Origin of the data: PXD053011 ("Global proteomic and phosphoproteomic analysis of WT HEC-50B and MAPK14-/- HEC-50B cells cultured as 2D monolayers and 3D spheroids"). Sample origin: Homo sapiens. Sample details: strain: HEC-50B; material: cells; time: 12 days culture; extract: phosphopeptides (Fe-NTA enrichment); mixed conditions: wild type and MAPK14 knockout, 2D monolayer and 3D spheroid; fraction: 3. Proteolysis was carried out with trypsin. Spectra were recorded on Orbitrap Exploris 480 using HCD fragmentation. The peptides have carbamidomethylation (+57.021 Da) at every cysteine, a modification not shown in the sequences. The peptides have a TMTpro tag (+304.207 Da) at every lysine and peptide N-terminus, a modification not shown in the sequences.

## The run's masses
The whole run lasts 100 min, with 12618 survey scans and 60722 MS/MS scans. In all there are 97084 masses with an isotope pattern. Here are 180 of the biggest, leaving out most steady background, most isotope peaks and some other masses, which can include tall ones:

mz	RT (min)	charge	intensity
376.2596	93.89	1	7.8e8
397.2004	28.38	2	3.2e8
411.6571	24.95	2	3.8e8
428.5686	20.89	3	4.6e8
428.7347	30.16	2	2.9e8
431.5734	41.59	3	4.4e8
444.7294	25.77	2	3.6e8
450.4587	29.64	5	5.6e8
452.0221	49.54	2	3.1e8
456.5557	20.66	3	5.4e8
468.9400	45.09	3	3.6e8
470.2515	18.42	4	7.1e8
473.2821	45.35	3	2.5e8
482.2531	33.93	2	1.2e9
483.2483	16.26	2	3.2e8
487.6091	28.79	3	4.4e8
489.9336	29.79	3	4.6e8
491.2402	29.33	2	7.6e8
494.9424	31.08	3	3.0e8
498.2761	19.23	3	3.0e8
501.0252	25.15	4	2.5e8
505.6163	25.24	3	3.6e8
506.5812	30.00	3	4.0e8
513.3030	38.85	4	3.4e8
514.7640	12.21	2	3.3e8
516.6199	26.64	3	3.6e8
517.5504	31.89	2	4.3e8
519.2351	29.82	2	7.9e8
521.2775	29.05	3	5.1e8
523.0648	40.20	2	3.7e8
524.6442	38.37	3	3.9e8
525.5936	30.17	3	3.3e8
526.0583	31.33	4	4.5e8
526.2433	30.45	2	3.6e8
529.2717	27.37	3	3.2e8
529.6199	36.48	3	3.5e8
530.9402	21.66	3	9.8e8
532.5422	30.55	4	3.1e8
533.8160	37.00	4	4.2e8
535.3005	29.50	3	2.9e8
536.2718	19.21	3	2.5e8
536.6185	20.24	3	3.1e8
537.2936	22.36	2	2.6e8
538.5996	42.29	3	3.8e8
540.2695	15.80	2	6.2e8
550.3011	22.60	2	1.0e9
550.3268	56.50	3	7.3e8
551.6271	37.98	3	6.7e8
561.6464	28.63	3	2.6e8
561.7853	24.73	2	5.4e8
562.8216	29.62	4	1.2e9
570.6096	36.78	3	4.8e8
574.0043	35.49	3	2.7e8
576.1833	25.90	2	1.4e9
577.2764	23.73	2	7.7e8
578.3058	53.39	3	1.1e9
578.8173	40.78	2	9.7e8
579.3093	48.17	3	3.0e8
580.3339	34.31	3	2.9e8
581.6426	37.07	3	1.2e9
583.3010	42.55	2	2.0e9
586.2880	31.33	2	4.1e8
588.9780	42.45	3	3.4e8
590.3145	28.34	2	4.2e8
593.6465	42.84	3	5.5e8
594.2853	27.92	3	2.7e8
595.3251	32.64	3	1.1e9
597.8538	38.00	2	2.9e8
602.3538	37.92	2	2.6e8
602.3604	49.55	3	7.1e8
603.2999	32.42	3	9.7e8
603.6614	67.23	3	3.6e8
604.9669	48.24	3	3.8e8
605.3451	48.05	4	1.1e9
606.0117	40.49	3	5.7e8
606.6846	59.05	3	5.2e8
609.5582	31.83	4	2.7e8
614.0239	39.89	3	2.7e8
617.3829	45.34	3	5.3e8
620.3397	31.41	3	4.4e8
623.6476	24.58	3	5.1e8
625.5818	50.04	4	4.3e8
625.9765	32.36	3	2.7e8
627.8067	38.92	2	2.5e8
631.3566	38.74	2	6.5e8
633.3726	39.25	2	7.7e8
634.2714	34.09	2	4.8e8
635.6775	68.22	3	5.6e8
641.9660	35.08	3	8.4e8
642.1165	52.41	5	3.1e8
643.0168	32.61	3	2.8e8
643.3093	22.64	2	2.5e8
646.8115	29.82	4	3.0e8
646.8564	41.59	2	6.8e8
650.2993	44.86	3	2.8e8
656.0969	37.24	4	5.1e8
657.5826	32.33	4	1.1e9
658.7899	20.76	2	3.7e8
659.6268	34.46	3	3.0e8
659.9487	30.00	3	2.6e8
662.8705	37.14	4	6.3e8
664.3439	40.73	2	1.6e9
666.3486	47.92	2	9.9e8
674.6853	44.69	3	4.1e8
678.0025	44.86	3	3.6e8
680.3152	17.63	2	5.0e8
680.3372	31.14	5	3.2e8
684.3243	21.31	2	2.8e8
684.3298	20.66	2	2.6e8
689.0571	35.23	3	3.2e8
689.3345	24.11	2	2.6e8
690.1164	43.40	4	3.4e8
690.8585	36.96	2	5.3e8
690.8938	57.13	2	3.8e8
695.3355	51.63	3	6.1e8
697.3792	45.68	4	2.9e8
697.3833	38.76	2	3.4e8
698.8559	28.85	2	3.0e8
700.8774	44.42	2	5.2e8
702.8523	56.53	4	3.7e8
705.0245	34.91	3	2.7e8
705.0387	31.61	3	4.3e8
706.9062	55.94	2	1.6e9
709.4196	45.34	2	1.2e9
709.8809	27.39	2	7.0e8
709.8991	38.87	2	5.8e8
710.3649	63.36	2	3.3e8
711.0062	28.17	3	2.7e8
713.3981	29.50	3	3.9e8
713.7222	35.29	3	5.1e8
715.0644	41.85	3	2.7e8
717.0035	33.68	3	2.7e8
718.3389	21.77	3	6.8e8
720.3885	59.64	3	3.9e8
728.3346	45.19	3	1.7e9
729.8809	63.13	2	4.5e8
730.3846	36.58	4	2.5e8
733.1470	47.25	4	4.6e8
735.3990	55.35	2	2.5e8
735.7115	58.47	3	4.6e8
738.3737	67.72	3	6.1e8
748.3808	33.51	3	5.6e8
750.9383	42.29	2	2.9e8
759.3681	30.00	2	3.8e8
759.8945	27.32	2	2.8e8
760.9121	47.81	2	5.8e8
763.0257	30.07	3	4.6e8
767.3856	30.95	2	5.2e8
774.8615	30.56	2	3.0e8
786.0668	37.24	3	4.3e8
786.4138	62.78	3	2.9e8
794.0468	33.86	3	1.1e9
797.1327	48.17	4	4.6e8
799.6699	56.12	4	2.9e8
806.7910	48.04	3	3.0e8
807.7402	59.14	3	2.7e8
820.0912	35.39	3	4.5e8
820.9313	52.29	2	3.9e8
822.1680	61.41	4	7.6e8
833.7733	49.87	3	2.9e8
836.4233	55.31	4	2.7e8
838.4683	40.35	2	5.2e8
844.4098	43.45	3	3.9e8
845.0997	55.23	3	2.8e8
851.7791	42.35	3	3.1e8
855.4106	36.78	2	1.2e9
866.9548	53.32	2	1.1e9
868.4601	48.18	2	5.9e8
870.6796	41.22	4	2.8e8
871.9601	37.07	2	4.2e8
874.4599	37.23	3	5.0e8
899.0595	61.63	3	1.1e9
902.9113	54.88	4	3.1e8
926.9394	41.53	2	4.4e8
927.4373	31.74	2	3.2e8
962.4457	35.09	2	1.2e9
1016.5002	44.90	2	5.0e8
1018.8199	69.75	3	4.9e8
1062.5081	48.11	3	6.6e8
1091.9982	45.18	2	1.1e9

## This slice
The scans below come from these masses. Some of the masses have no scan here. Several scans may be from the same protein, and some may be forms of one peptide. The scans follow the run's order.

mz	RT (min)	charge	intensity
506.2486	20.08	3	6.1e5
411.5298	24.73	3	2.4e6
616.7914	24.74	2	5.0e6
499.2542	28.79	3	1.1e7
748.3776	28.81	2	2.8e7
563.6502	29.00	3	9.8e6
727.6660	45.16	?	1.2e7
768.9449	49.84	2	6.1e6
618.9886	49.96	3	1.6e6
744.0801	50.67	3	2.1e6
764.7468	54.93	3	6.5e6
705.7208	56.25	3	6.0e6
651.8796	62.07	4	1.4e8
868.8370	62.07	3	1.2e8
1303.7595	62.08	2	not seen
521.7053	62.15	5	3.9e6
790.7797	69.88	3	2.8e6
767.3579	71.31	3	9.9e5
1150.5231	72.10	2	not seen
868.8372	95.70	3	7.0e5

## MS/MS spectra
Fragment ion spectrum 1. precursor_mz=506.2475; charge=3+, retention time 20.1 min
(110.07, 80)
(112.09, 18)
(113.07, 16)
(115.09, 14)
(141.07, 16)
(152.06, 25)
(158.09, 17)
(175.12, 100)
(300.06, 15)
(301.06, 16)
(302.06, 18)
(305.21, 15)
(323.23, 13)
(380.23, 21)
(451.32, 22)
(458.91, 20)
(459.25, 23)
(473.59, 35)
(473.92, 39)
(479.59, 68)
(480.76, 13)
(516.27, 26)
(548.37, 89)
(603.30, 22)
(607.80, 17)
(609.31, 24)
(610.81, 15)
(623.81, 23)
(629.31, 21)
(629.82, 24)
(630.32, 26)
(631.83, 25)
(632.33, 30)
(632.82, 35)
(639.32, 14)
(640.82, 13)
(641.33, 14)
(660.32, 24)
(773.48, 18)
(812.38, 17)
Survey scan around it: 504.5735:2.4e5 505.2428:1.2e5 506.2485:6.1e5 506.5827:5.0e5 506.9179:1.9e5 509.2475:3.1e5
Possible identities:
#1 QRTS(+79.97)GSGFHR 0.70
#2 QRT(+79.97)SGSGFHR 0.20
The doubt is over which residue is modified.
Protein: Pre-mRNA-splicing regulator WTAP (WTAP, Q15007)
Labelled peaks for the first candidate:
110.07,imm H
112.09,imm R-NH3
158.09,y1-NH3
175.12,y1
305.21,whole tag
380.23,b4-H3PO4²⁺
459.25,y3
473.59,precursor-H3PO4³⁺
473.92,precursor-H3PO4³⁺+i
480.76,b7-H3PO4²⁺
516.27,y4
603.30,y5
660.32,y6

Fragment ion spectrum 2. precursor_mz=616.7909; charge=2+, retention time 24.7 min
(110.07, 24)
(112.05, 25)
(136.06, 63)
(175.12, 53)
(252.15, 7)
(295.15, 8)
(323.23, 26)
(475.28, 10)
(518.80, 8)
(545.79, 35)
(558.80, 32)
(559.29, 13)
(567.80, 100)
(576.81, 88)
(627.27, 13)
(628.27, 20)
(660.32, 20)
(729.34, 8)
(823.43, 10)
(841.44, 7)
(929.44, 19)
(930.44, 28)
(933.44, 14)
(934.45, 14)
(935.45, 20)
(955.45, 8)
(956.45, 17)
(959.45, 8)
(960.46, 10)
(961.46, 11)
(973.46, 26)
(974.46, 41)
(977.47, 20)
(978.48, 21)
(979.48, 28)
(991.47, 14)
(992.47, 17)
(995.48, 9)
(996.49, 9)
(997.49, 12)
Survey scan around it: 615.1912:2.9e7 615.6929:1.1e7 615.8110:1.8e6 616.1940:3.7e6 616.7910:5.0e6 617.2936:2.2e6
Possible identities:
#1 TS(+79.97)GSGFHR 0.85
#2 T(+79.97)SGSGFHR 0.10
The doubt is over which residue is modified.
Protein: Pre-mRNA-splicing regulator WTAP (WTAP, Q15007)
Labelled peaks for the first candidate:
110.07,imm H
175.12,y1
295.15,y2-NH3
475.28,b2-H3PO4
567.80,precursor-H3PO4²⁺
660.32,y6
729.34,y7-H3PO4
823.43,b6-H3PO4

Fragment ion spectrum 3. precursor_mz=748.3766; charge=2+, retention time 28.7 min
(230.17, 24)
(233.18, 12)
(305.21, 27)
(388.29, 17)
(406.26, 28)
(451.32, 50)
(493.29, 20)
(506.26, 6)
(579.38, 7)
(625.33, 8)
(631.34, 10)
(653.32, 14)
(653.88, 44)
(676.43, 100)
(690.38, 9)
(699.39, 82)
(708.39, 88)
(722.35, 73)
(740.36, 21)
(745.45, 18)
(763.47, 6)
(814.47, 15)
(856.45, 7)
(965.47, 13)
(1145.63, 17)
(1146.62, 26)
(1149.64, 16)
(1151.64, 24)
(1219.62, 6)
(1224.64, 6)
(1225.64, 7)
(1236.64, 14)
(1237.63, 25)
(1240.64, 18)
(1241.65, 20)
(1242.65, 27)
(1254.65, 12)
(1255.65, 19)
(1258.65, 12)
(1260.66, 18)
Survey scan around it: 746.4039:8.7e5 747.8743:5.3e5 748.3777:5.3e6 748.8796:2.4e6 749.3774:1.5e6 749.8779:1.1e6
Possible identities:
#1 TSCS(+79.97)PQK 0.99
Protein: Serine/threonine-protein kinase VRK3 (VRK3, Q8IV63) (or a close relative)
Labelled peaks:
305.21,whole tag
406.26,b1
451.32,y1
493.29,b2
579.38,y2
625.33,a3
653.32,b3
676.43,y3
699.39,precursor-H3PO4²⁺
722.35,b4-H3PO4
745.45,y4-H3PO4

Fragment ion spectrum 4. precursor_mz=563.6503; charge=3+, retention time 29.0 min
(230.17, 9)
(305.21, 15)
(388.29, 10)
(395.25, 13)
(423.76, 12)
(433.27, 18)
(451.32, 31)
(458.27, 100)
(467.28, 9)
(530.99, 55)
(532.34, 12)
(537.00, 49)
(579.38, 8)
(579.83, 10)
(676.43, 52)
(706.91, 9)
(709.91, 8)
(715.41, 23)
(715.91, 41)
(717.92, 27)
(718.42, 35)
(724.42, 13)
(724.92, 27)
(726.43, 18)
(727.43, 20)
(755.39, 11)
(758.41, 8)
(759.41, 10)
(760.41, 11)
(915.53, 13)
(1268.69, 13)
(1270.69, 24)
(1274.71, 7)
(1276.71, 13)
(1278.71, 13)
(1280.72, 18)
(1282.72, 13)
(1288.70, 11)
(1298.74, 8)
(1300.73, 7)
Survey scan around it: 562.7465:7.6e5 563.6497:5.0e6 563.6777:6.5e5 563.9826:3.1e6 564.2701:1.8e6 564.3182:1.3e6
Possible identities:
#1 QVTRGS(+79.97)PQK 0.99
Protein: Serine/threonine-protein kinase VRK3 (VRK3, Q8IV63)
Labelled peaks:
305.21,whole tag
395.25,b4²⁺
423.76,b5²⁺
433.27,b1
451.32,y1
458.27,b6-H3PO4²⁺
530.99,precursor-H3PO4³⁺
532.34,b2
579.38,y2
676.43,y3
915.53,b6-H3PO4

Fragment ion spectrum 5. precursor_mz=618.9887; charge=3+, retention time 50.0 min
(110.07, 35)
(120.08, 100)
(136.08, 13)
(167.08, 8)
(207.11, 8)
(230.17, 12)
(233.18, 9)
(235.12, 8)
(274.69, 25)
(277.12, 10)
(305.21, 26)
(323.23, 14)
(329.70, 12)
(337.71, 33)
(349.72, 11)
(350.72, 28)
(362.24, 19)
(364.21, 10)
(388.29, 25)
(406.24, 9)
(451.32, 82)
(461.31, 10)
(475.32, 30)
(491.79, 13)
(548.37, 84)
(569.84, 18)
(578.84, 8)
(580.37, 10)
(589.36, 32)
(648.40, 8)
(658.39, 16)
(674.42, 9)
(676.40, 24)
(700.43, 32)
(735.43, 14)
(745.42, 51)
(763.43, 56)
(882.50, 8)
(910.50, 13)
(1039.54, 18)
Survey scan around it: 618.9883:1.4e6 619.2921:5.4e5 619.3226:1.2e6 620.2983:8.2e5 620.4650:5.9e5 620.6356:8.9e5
Possible identities:
#1 GLNSSFETS(+79.97)PK 0.90
#2 GLNSSFET(+79.97)SPK 0.10
The doubt is over which residue is modified.
Protein: Serine/threonine-protein kinase VRK3 (VRK3, Q8IV63)
Labelled peaks for the first candidate:
120.08,imm F
274.69,y2²⁺
277.12,int FE
305.21,whole tag
362.24,b1
451.32,y1
475.32,b2
548.37,y2
589.36,b3
648.40,a4
658.39,b4-H2O
676.40,b4
735.43,a5
745.42,b5-H2O
763.43,b5
882.50,a6
910.50,b6
1039.54,b7

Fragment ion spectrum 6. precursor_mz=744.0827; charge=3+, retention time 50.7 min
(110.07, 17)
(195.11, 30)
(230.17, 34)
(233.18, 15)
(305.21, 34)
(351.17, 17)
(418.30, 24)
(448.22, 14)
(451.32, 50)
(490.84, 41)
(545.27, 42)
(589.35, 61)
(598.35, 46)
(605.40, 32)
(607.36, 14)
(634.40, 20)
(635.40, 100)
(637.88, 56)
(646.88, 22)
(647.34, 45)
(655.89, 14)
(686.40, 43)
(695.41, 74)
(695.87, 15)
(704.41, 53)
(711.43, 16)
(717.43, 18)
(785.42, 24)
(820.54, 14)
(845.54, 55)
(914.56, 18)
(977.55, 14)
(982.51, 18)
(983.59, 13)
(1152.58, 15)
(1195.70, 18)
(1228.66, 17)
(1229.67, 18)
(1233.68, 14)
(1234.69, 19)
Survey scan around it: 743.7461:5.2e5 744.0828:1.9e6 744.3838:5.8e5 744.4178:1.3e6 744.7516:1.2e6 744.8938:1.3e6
Possible identities:
#1 LNSSFETS(+79.97)PKK 0.35
#2 LNS(+79.97)SFETSPKK 0.05
#3 LNSSFET(+79.97)SPKK 0.05
The doubt is over which residue is modified.
Protein: Serine/threonine-protein kinase VRK3 (VRK3, Q8IV63), if the peptide is right
Labelled peaks for the first candidate:
305.21,whole tag
418.30,b1
451.32,y1
490.84,y3²⁺
711.43,precursor-H3PO4³⁺
982.51,b6
1152.58,b8-H3PO4

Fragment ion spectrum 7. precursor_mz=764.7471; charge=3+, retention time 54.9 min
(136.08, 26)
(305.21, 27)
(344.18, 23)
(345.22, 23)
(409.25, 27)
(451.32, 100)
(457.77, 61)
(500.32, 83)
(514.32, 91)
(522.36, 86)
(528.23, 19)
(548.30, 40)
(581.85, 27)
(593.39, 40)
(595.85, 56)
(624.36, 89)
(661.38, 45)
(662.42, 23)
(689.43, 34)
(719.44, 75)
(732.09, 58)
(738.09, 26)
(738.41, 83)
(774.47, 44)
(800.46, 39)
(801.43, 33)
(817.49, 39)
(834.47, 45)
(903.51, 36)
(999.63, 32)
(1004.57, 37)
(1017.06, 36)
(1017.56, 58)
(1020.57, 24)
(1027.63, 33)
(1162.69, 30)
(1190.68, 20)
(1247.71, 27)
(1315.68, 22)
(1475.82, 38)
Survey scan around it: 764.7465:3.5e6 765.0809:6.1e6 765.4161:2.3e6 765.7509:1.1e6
Possible identities:
#1 RVEQPLYGLDGS(+79.97)AAK 0.99
Protein: Serine/threonine-protein kinase tousled-like 2 (TLK2, Q86UE8)
Labelled peaks:
136.08,imm Y
305.21,whole tag
345.22,b3²⁺
409.25,b4²⁺
451.32,y1
457.77,b5²⁺
514.32,b6²⁺
522.36,y2
593.39,y3
595.85,b7²⁺
624.36,b8²⁺
662.42,y4-H3PO4
689.43,b3
719.44,y5-H3PO4
732.09,precursor-H3PO4³⁺
738.41,b10²⁺
800.46,b4-NH3
801.43,b12-H3PO4²⁺
817.49,b4
834.47,y6-H3PO4
999.63,a6
1004.57,y8-H3PO4
1027.63,b6
1162.69,a7
1190.68,b7
1247.71,b8
1475.82,b10

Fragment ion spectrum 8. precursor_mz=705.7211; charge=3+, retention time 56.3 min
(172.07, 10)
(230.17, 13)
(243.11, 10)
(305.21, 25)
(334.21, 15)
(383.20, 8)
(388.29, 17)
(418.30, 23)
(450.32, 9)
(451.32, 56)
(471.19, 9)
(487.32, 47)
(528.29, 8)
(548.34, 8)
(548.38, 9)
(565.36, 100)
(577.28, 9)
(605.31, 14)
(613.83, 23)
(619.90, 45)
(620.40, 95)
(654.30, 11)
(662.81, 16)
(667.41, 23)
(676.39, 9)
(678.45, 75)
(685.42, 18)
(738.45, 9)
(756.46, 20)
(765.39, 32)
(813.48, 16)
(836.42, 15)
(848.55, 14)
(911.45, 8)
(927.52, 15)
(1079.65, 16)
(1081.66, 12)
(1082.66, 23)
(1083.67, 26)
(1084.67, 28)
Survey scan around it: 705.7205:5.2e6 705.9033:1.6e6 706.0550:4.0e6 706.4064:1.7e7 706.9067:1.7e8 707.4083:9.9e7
Possible identities:
#1 IS(+79.97)PTAGNQNGLLNK 0.99
Protein: Autism susceptibility gene 2 protein (AUTS2, Q8WXX7)
Labelled peaks:
172.07,int GN
243.11,int NQ
305.21,whole tag
418.30,b1
451.32,y1
487.32,b2-H3PO4
548.34,y2-NH3
565.36,y2
678.45,y3
685.42,b4-H3PO4
756.46,b5-H3PO4
765.39,b4-H2O
813.48,b6-H3PO4
836.42,b5-H2O
848.55,y5
911.45,b6
927.52,b7-H3PO4

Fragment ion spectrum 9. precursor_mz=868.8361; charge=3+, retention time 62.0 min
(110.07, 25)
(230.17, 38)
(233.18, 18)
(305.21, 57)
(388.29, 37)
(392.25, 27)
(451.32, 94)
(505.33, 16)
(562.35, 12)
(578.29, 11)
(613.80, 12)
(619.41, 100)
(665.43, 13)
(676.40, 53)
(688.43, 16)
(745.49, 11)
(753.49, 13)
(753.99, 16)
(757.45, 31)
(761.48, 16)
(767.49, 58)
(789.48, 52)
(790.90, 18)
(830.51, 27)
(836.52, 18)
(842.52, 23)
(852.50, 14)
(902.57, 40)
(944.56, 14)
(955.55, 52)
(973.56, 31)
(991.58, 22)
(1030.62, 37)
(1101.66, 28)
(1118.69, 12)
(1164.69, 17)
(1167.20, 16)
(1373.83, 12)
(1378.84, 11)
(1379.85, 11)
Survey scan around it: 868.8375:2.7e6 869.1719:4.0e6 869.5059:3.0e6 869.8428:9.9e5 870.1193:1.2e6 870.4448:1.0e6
Possible identities:
#1 SLGNILQAKPTSS(+79.97)PAK 0.90
Protein: Treacle protein (TCOF1, Q13428)
Labelled peaks:
305.21,whole tag
392.25,b1
451.32,y1
505.33,b2
562.35,b3
619.41,y3
676.40,b4
688.43,y4-H3PO4
745.49,int LQAK
761.48,a5
767.49,b9²⁺
789.48,b5
902.57,b6
944.56,b13-H3PO4²⁺
973.56,y7-H3PO4
1030.62,b7
1101.66,b8

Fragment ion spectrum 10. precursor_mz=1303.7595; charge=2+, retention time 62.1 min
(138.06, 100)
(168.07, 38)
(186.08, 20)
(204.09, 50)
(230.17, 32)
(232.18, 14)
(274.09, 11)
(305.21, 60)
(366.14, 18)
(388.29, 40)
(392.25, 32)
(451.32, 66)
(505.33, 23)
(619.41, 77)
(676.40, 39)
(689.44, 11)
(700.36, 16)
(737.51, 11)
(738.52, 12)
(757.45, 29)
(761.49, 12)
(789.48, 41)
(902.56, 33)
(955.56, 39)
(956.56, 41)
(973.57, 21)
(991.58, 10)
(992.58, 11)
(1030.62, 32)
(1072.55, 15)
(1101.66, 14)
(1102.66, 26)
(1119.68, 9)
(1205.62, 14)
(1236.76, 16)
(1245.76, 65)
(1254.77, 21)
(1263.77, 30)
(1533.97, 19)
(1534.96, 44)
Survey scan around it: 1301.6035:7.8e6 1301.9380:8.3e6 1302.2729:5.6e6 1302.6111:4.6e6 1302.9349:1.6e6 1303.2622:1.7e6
Possible identities:
#1 SLGNILQAKPTSS(+79.97)PAK picked at isotope +2 0.80
#2 SLGNILQAKPTS(+79.97)SPAK picked at isotope +2 0.10
#3 SLGNILQAKPT(+79.97)SSPAK picked at isotope +2 0.05
The doubt is over which residue is modified.
Protein: Treacle protein (TCOF1, Q13428)
Labelled peaks for the first candidate:
305.21,whole tag
392.25,b1
451.32,y1
505.33,b2
619.41,y3
676.40,b4
761.49,a5
789.48,b5
902.56,b6
973.57,y7-H3PO4
1030.62,b7
1101.66,b8
1102.66,b8+i
1533.97,b9
1534.96,b9+i

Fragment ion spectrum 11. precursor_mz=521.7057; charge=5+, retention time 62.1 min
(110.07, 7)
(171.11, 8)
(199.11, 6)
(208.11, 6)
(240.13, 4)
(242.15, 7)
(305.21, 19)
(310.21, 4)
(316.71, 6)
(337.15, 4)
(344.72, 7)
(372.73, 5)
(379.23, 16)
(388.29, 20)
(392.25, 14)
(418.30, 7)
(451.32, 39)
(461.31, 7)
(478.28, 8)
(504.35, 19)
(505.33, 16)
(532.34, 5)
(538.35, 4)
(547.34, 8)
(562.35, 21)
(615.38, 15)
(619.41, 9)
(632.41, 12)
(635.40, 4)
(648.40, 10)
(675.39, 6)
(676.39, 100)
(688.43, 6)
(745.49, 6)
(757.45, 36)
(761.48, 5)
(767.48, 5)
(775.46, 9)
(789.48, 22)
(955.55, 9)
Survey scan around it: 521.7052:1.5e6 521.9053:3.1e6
Same neutral mass as scan 9, in a different charge state and at about the same time. The peaks in common include scan 9's b1, b2, b3, b4, b5, b9²⁺, y1 and y3.
Possible identities:
#1 SLGNILQAKPTSS(+79.97)PAK 0.98
Protein: Treacle protein (TCOF1, Q13428)
Labelled peaks:
171.11,int LG
199.11,int PT
242.15,int LQ
305.21,whole tag
310.21,y3²⁺
344.72,y4-H3PO4²⁺
392.25,b1
451.32,y1
504.35,y2-H2O
505.33,b2
562.35,b3
619.41,y3
632.41,int QAK
648.40,a4
676.39,b4
688.43,y4-H3PO4
745.49,int LQAK
761.48,a5
767.48,b9²⁺
789.48,b5

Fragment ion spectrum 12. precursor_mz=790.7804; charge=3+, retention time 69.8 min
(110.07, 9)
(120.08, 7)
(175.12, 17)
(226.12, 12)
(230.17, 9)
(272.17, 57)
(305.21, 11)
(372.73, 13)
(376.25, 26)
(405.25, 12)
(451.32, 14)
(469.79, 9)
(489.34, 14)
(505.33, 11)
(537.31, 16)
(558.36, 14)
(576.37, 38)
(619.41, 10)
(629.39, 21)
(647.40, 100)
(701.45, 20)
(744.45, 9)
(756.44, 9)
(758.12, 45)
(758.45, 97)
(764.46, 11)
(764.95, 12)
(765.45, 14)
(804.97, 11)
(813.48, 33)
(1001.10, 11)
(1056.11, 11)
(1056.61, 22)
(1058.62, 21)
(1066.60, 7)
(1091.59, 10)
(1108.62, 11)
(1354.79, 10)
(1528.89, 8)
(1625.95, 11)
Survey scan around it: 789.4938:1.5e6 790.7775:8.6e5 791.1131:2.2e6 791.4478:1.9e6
Possible identities:
#1 ALSAPPPLISTLGGRPVS(+79.97)PR 0.90
Protein: Autism susceptibility gene 2 protein (AUTS2, Q8WXX7)
Labelled peaks:
175.12,y1
272.17,y2
305.21,whole tag
376.25,b1
405.25,int PPPL
489.34,b2
537.31,y5-H3PO4
558.36,b3-H2O
576.37,b3
619.41,a4
629.39,b4-H2O
647.40,b4
744.45,b5
758.12,precursor-H3PO4³⁺
758.45,precursor-H3PO4³⁺+i
764.95,y15-H3PO4²⁺
765.45,y15-H3PO4²⁺+i
813.48,y16-H3PO4²⁺
1001.10,b18-H3PO4²⁺
1108.62,y11-H3PO4
1528.89,y15-H3PO4
1625.95,y16-H3PO4

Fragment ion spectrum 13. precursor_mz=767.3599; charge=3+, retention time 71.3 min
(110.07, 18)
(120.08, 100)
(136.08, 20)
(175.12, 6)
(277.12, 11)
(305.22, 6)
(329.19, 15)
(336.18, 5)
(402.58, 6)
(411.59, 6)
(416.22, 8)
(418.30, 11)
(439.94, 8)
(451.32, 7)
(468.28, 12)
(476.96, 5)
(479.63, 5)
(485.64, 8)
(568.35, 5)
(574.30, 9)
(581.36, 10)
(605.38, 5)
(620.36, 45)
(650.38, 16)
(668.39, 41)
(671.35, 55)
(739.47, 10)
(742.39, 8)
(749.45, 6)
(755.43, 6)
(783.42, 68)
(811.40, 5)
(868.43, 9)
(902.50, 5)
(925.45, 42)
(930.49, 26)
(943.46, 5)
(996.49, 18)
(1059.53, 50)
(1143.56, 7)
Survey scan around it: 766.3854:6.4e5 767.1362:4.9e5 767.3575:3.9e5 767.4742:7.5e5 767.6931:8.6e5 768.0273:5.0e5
Possible identities:
#1 ISDYFEFAGGS(+79.97)APGTSPGR 0.99
Protein: Serine/threonine-protein kinase tousled-like 2 (TLK2, Q86UE8)
Labelled peaks:
120.08,imm F
136.08,imm Y
175.12,y1
277.12,int FE
305.22,whole tag
329.19,y3
336.18,y7²⁺
416.22,y4
418.30,b1
574.30,y6
620.36,b3
671.35,y7
742.39,y8
755.43,a4
783.42,b4
811.40,y9-H3PO4
868.43,y10-H3PO4
902.50,a5
925.45,y11-H3PO4
930.49,b5
996.49,y12-H3PO4
1059.53,b6
1143.56,y13-H3PO4

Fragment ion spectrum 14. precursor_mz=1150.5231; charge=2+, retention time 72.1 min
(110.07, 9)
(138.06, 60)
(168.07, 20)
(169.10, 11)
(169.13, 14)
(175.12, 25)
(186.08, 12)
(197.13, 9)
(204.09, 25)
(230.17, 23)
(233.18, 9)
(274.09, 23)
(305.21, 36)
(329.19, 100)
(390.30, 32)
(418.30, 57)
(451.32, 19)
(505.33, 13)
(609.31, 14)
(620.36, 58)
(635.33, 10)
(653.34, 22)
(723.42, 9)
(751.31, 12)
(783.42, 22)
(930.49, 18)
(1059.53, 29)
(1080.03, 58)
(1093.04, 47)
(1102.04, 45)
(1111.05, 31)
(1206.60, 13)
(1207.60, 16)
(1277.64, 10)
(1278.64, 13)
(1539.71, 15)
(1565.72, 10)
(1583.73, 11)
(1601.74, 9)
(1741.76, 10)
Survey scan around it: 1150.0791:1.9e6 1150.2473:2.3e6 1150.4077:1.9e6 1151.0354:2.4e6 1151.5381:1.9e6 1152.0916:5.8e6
The same neutral mass as scan 13, at another charge. A modification may sit on another residue here, which would move the fragments between the two sites. Recurring here: scan 13's b1, b3, b4, b5, b6, y1 and y3.
Possible identities:
#1 ISDYFEFAGGSAPGTS(+79.97)PGR 0.85
#2 ISDYFEFAGGSAPGT(+79.97)SPGR 0.05
The doubt is over which residue is modified.
Protein: Serine/threonine-protein kinase tousled-like 2 (TLK2, Q86UE8)
Labelled peaks for the first candidate:
169.10,int AP
175.12,y1
305.21,whole tag
329.19,y3
390.30,a1
418.30,b1
505.33,b2
620.36,b3
653.34,y7-H3PO4
751.31,y7
783.42,b4
930.49,b5
1059.53,b6
1206.60,b7
1207.60,b7+i
1277.64,b8
1278.64,b8+i

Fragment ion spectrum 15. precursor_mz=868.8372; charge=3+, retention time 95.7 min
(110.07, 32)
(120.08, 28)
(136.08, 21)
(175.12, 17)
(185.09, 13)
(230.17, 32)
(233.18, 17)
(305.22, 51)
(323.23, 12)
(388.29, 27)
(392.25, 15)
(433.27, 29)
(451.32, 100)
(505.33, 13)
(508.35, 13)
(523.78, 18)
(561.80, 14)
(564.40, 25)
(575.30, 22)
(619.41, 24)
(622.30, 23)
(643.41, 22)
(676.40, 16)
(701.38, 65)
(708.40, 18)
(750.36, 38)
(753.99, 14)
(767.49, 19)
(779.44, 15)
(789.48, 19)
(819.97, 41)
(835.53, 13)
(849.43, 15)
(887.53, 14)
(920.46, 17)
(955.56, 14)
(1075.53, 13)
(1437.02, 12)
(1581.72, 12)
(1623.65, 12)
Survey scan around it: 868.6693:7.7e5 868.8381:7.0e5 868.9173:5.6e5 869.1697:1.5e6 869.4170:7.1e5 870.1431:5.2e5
Same neutral mass as scan 11, in a different charge state, but 34 min later. Recurring here: that scan's b1, b2, b4, b5, b9²⁺, y1 and y3.
Possible identities:
#1 SLGNILQAKPTSS(+79.97)PAK 0.65
#2 SLGNILQAKPTS(+79.97)SPAK 0.15
#3 SLGNILQAKPT(+79.97)SSPAK 0.10
The doubt is over which residue is modified.
Protein: Treacle protein (TCOF1, Q13428)
Labelled peaks for the first candidate:
305.22,whole tag
392.25,b1
451.32,y1
505.33,b2
619.41,y3
676.40,b4
767.49,b9²⁺
779.44,y9-NH3²⁺
789.48,b5

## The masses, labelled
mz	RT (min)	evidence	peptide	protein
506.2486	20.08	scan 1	QRTS(+79.97)GSGFHR (site uncertain)	WTAP
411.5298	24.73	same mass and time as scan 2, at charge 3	TS(+79.97)GSGFHR (site uncertain)	WTAP
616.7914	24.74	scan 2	TS(+79.97)GSGFHR (site uncertain)	WTAP
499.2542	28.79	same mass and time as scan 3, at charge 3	TSCS(+79.97)PQK	VRK3 (or a close relative)
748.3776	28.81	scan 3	TSCS(+79.97)PQK	VRK3 (or a close relative)
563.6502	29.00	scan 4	QVTRGS(+79.97)PQK	VRK3
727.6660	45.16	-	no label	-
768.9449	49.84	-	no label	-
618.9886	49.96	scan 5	GLNSSFETS(+79.97)PK (site uncertain)	VRK3
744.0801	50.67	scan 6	LNSSFETS(+79.97)PKK (only a guess)	VRK3, if the peptide is right
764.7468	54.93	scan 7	RVEQPLYGLDGS(+79.97)AAK	TLK2
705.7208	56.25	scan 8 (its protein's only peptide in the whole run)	IS(+79.97)PTAGNQNGLLNK	AUTS2 (rests on one peptide)
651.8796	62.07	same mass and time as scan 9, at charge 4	SLGNILQAKPTSS(+79.97)PAK	TCOF1
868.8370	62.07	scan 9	SLGNILQAKPTSS(+79.97)PAK	TCOF1
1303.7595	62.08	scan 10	SLGNILQAKPTSS(+79.97)PAK picked at isotope +2 (site uncertain)	TCOF1
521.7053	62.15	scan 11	SLGNILQAKPTSS(+79.97)PAK	TCOF1
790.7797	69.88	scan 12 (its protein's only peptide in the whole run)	ALSAPPPLISTLGGRPVS(+79.97)PR	AUTS2 (rests on one peptide)
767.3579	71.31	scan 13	ISDYFEFAGGS(+79.97)APGTSPGR	TLK2
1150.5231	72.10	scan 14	ISDYFEFAGGSAPGTS(+79.97)PGR (site uncertain)	TLK2
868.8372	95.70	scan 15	SLGNILQAKPTSS(+79.97)PAK (site uncertain)	TCOF1

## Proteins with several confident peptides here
- Scans 1 and 2: 2 peptides of Pre-mRNA-splicing regulator WTAP (WTAP, Q15007). These scans cover residues 285-294 of its 396 residues.
- Scans 3, 4 and 5: 3 peptides of Serine/threonine-protein kinase VRK3 (VRK3, Q8IV63). These scans cover residues 51-61 and 117-132 of its 474 residues. 1 of the peptides could also come from a close relative. Scan 6 may belong here too.
- Scans 7, 13 and 14: 2 peptides of Serine/threonine-protein kinase tousled-like 2 (TLK2, Q86UE8). These scans cover residues 84-102 and 123-137 of its 772 residues.
- Scans 8 and 12: 2 peptides of Autism susceptibility gene 2 protein (AUTS2, Q8WXX7). These scans cover residues 1197-1210 and 1216-1235 of its 1259 residues.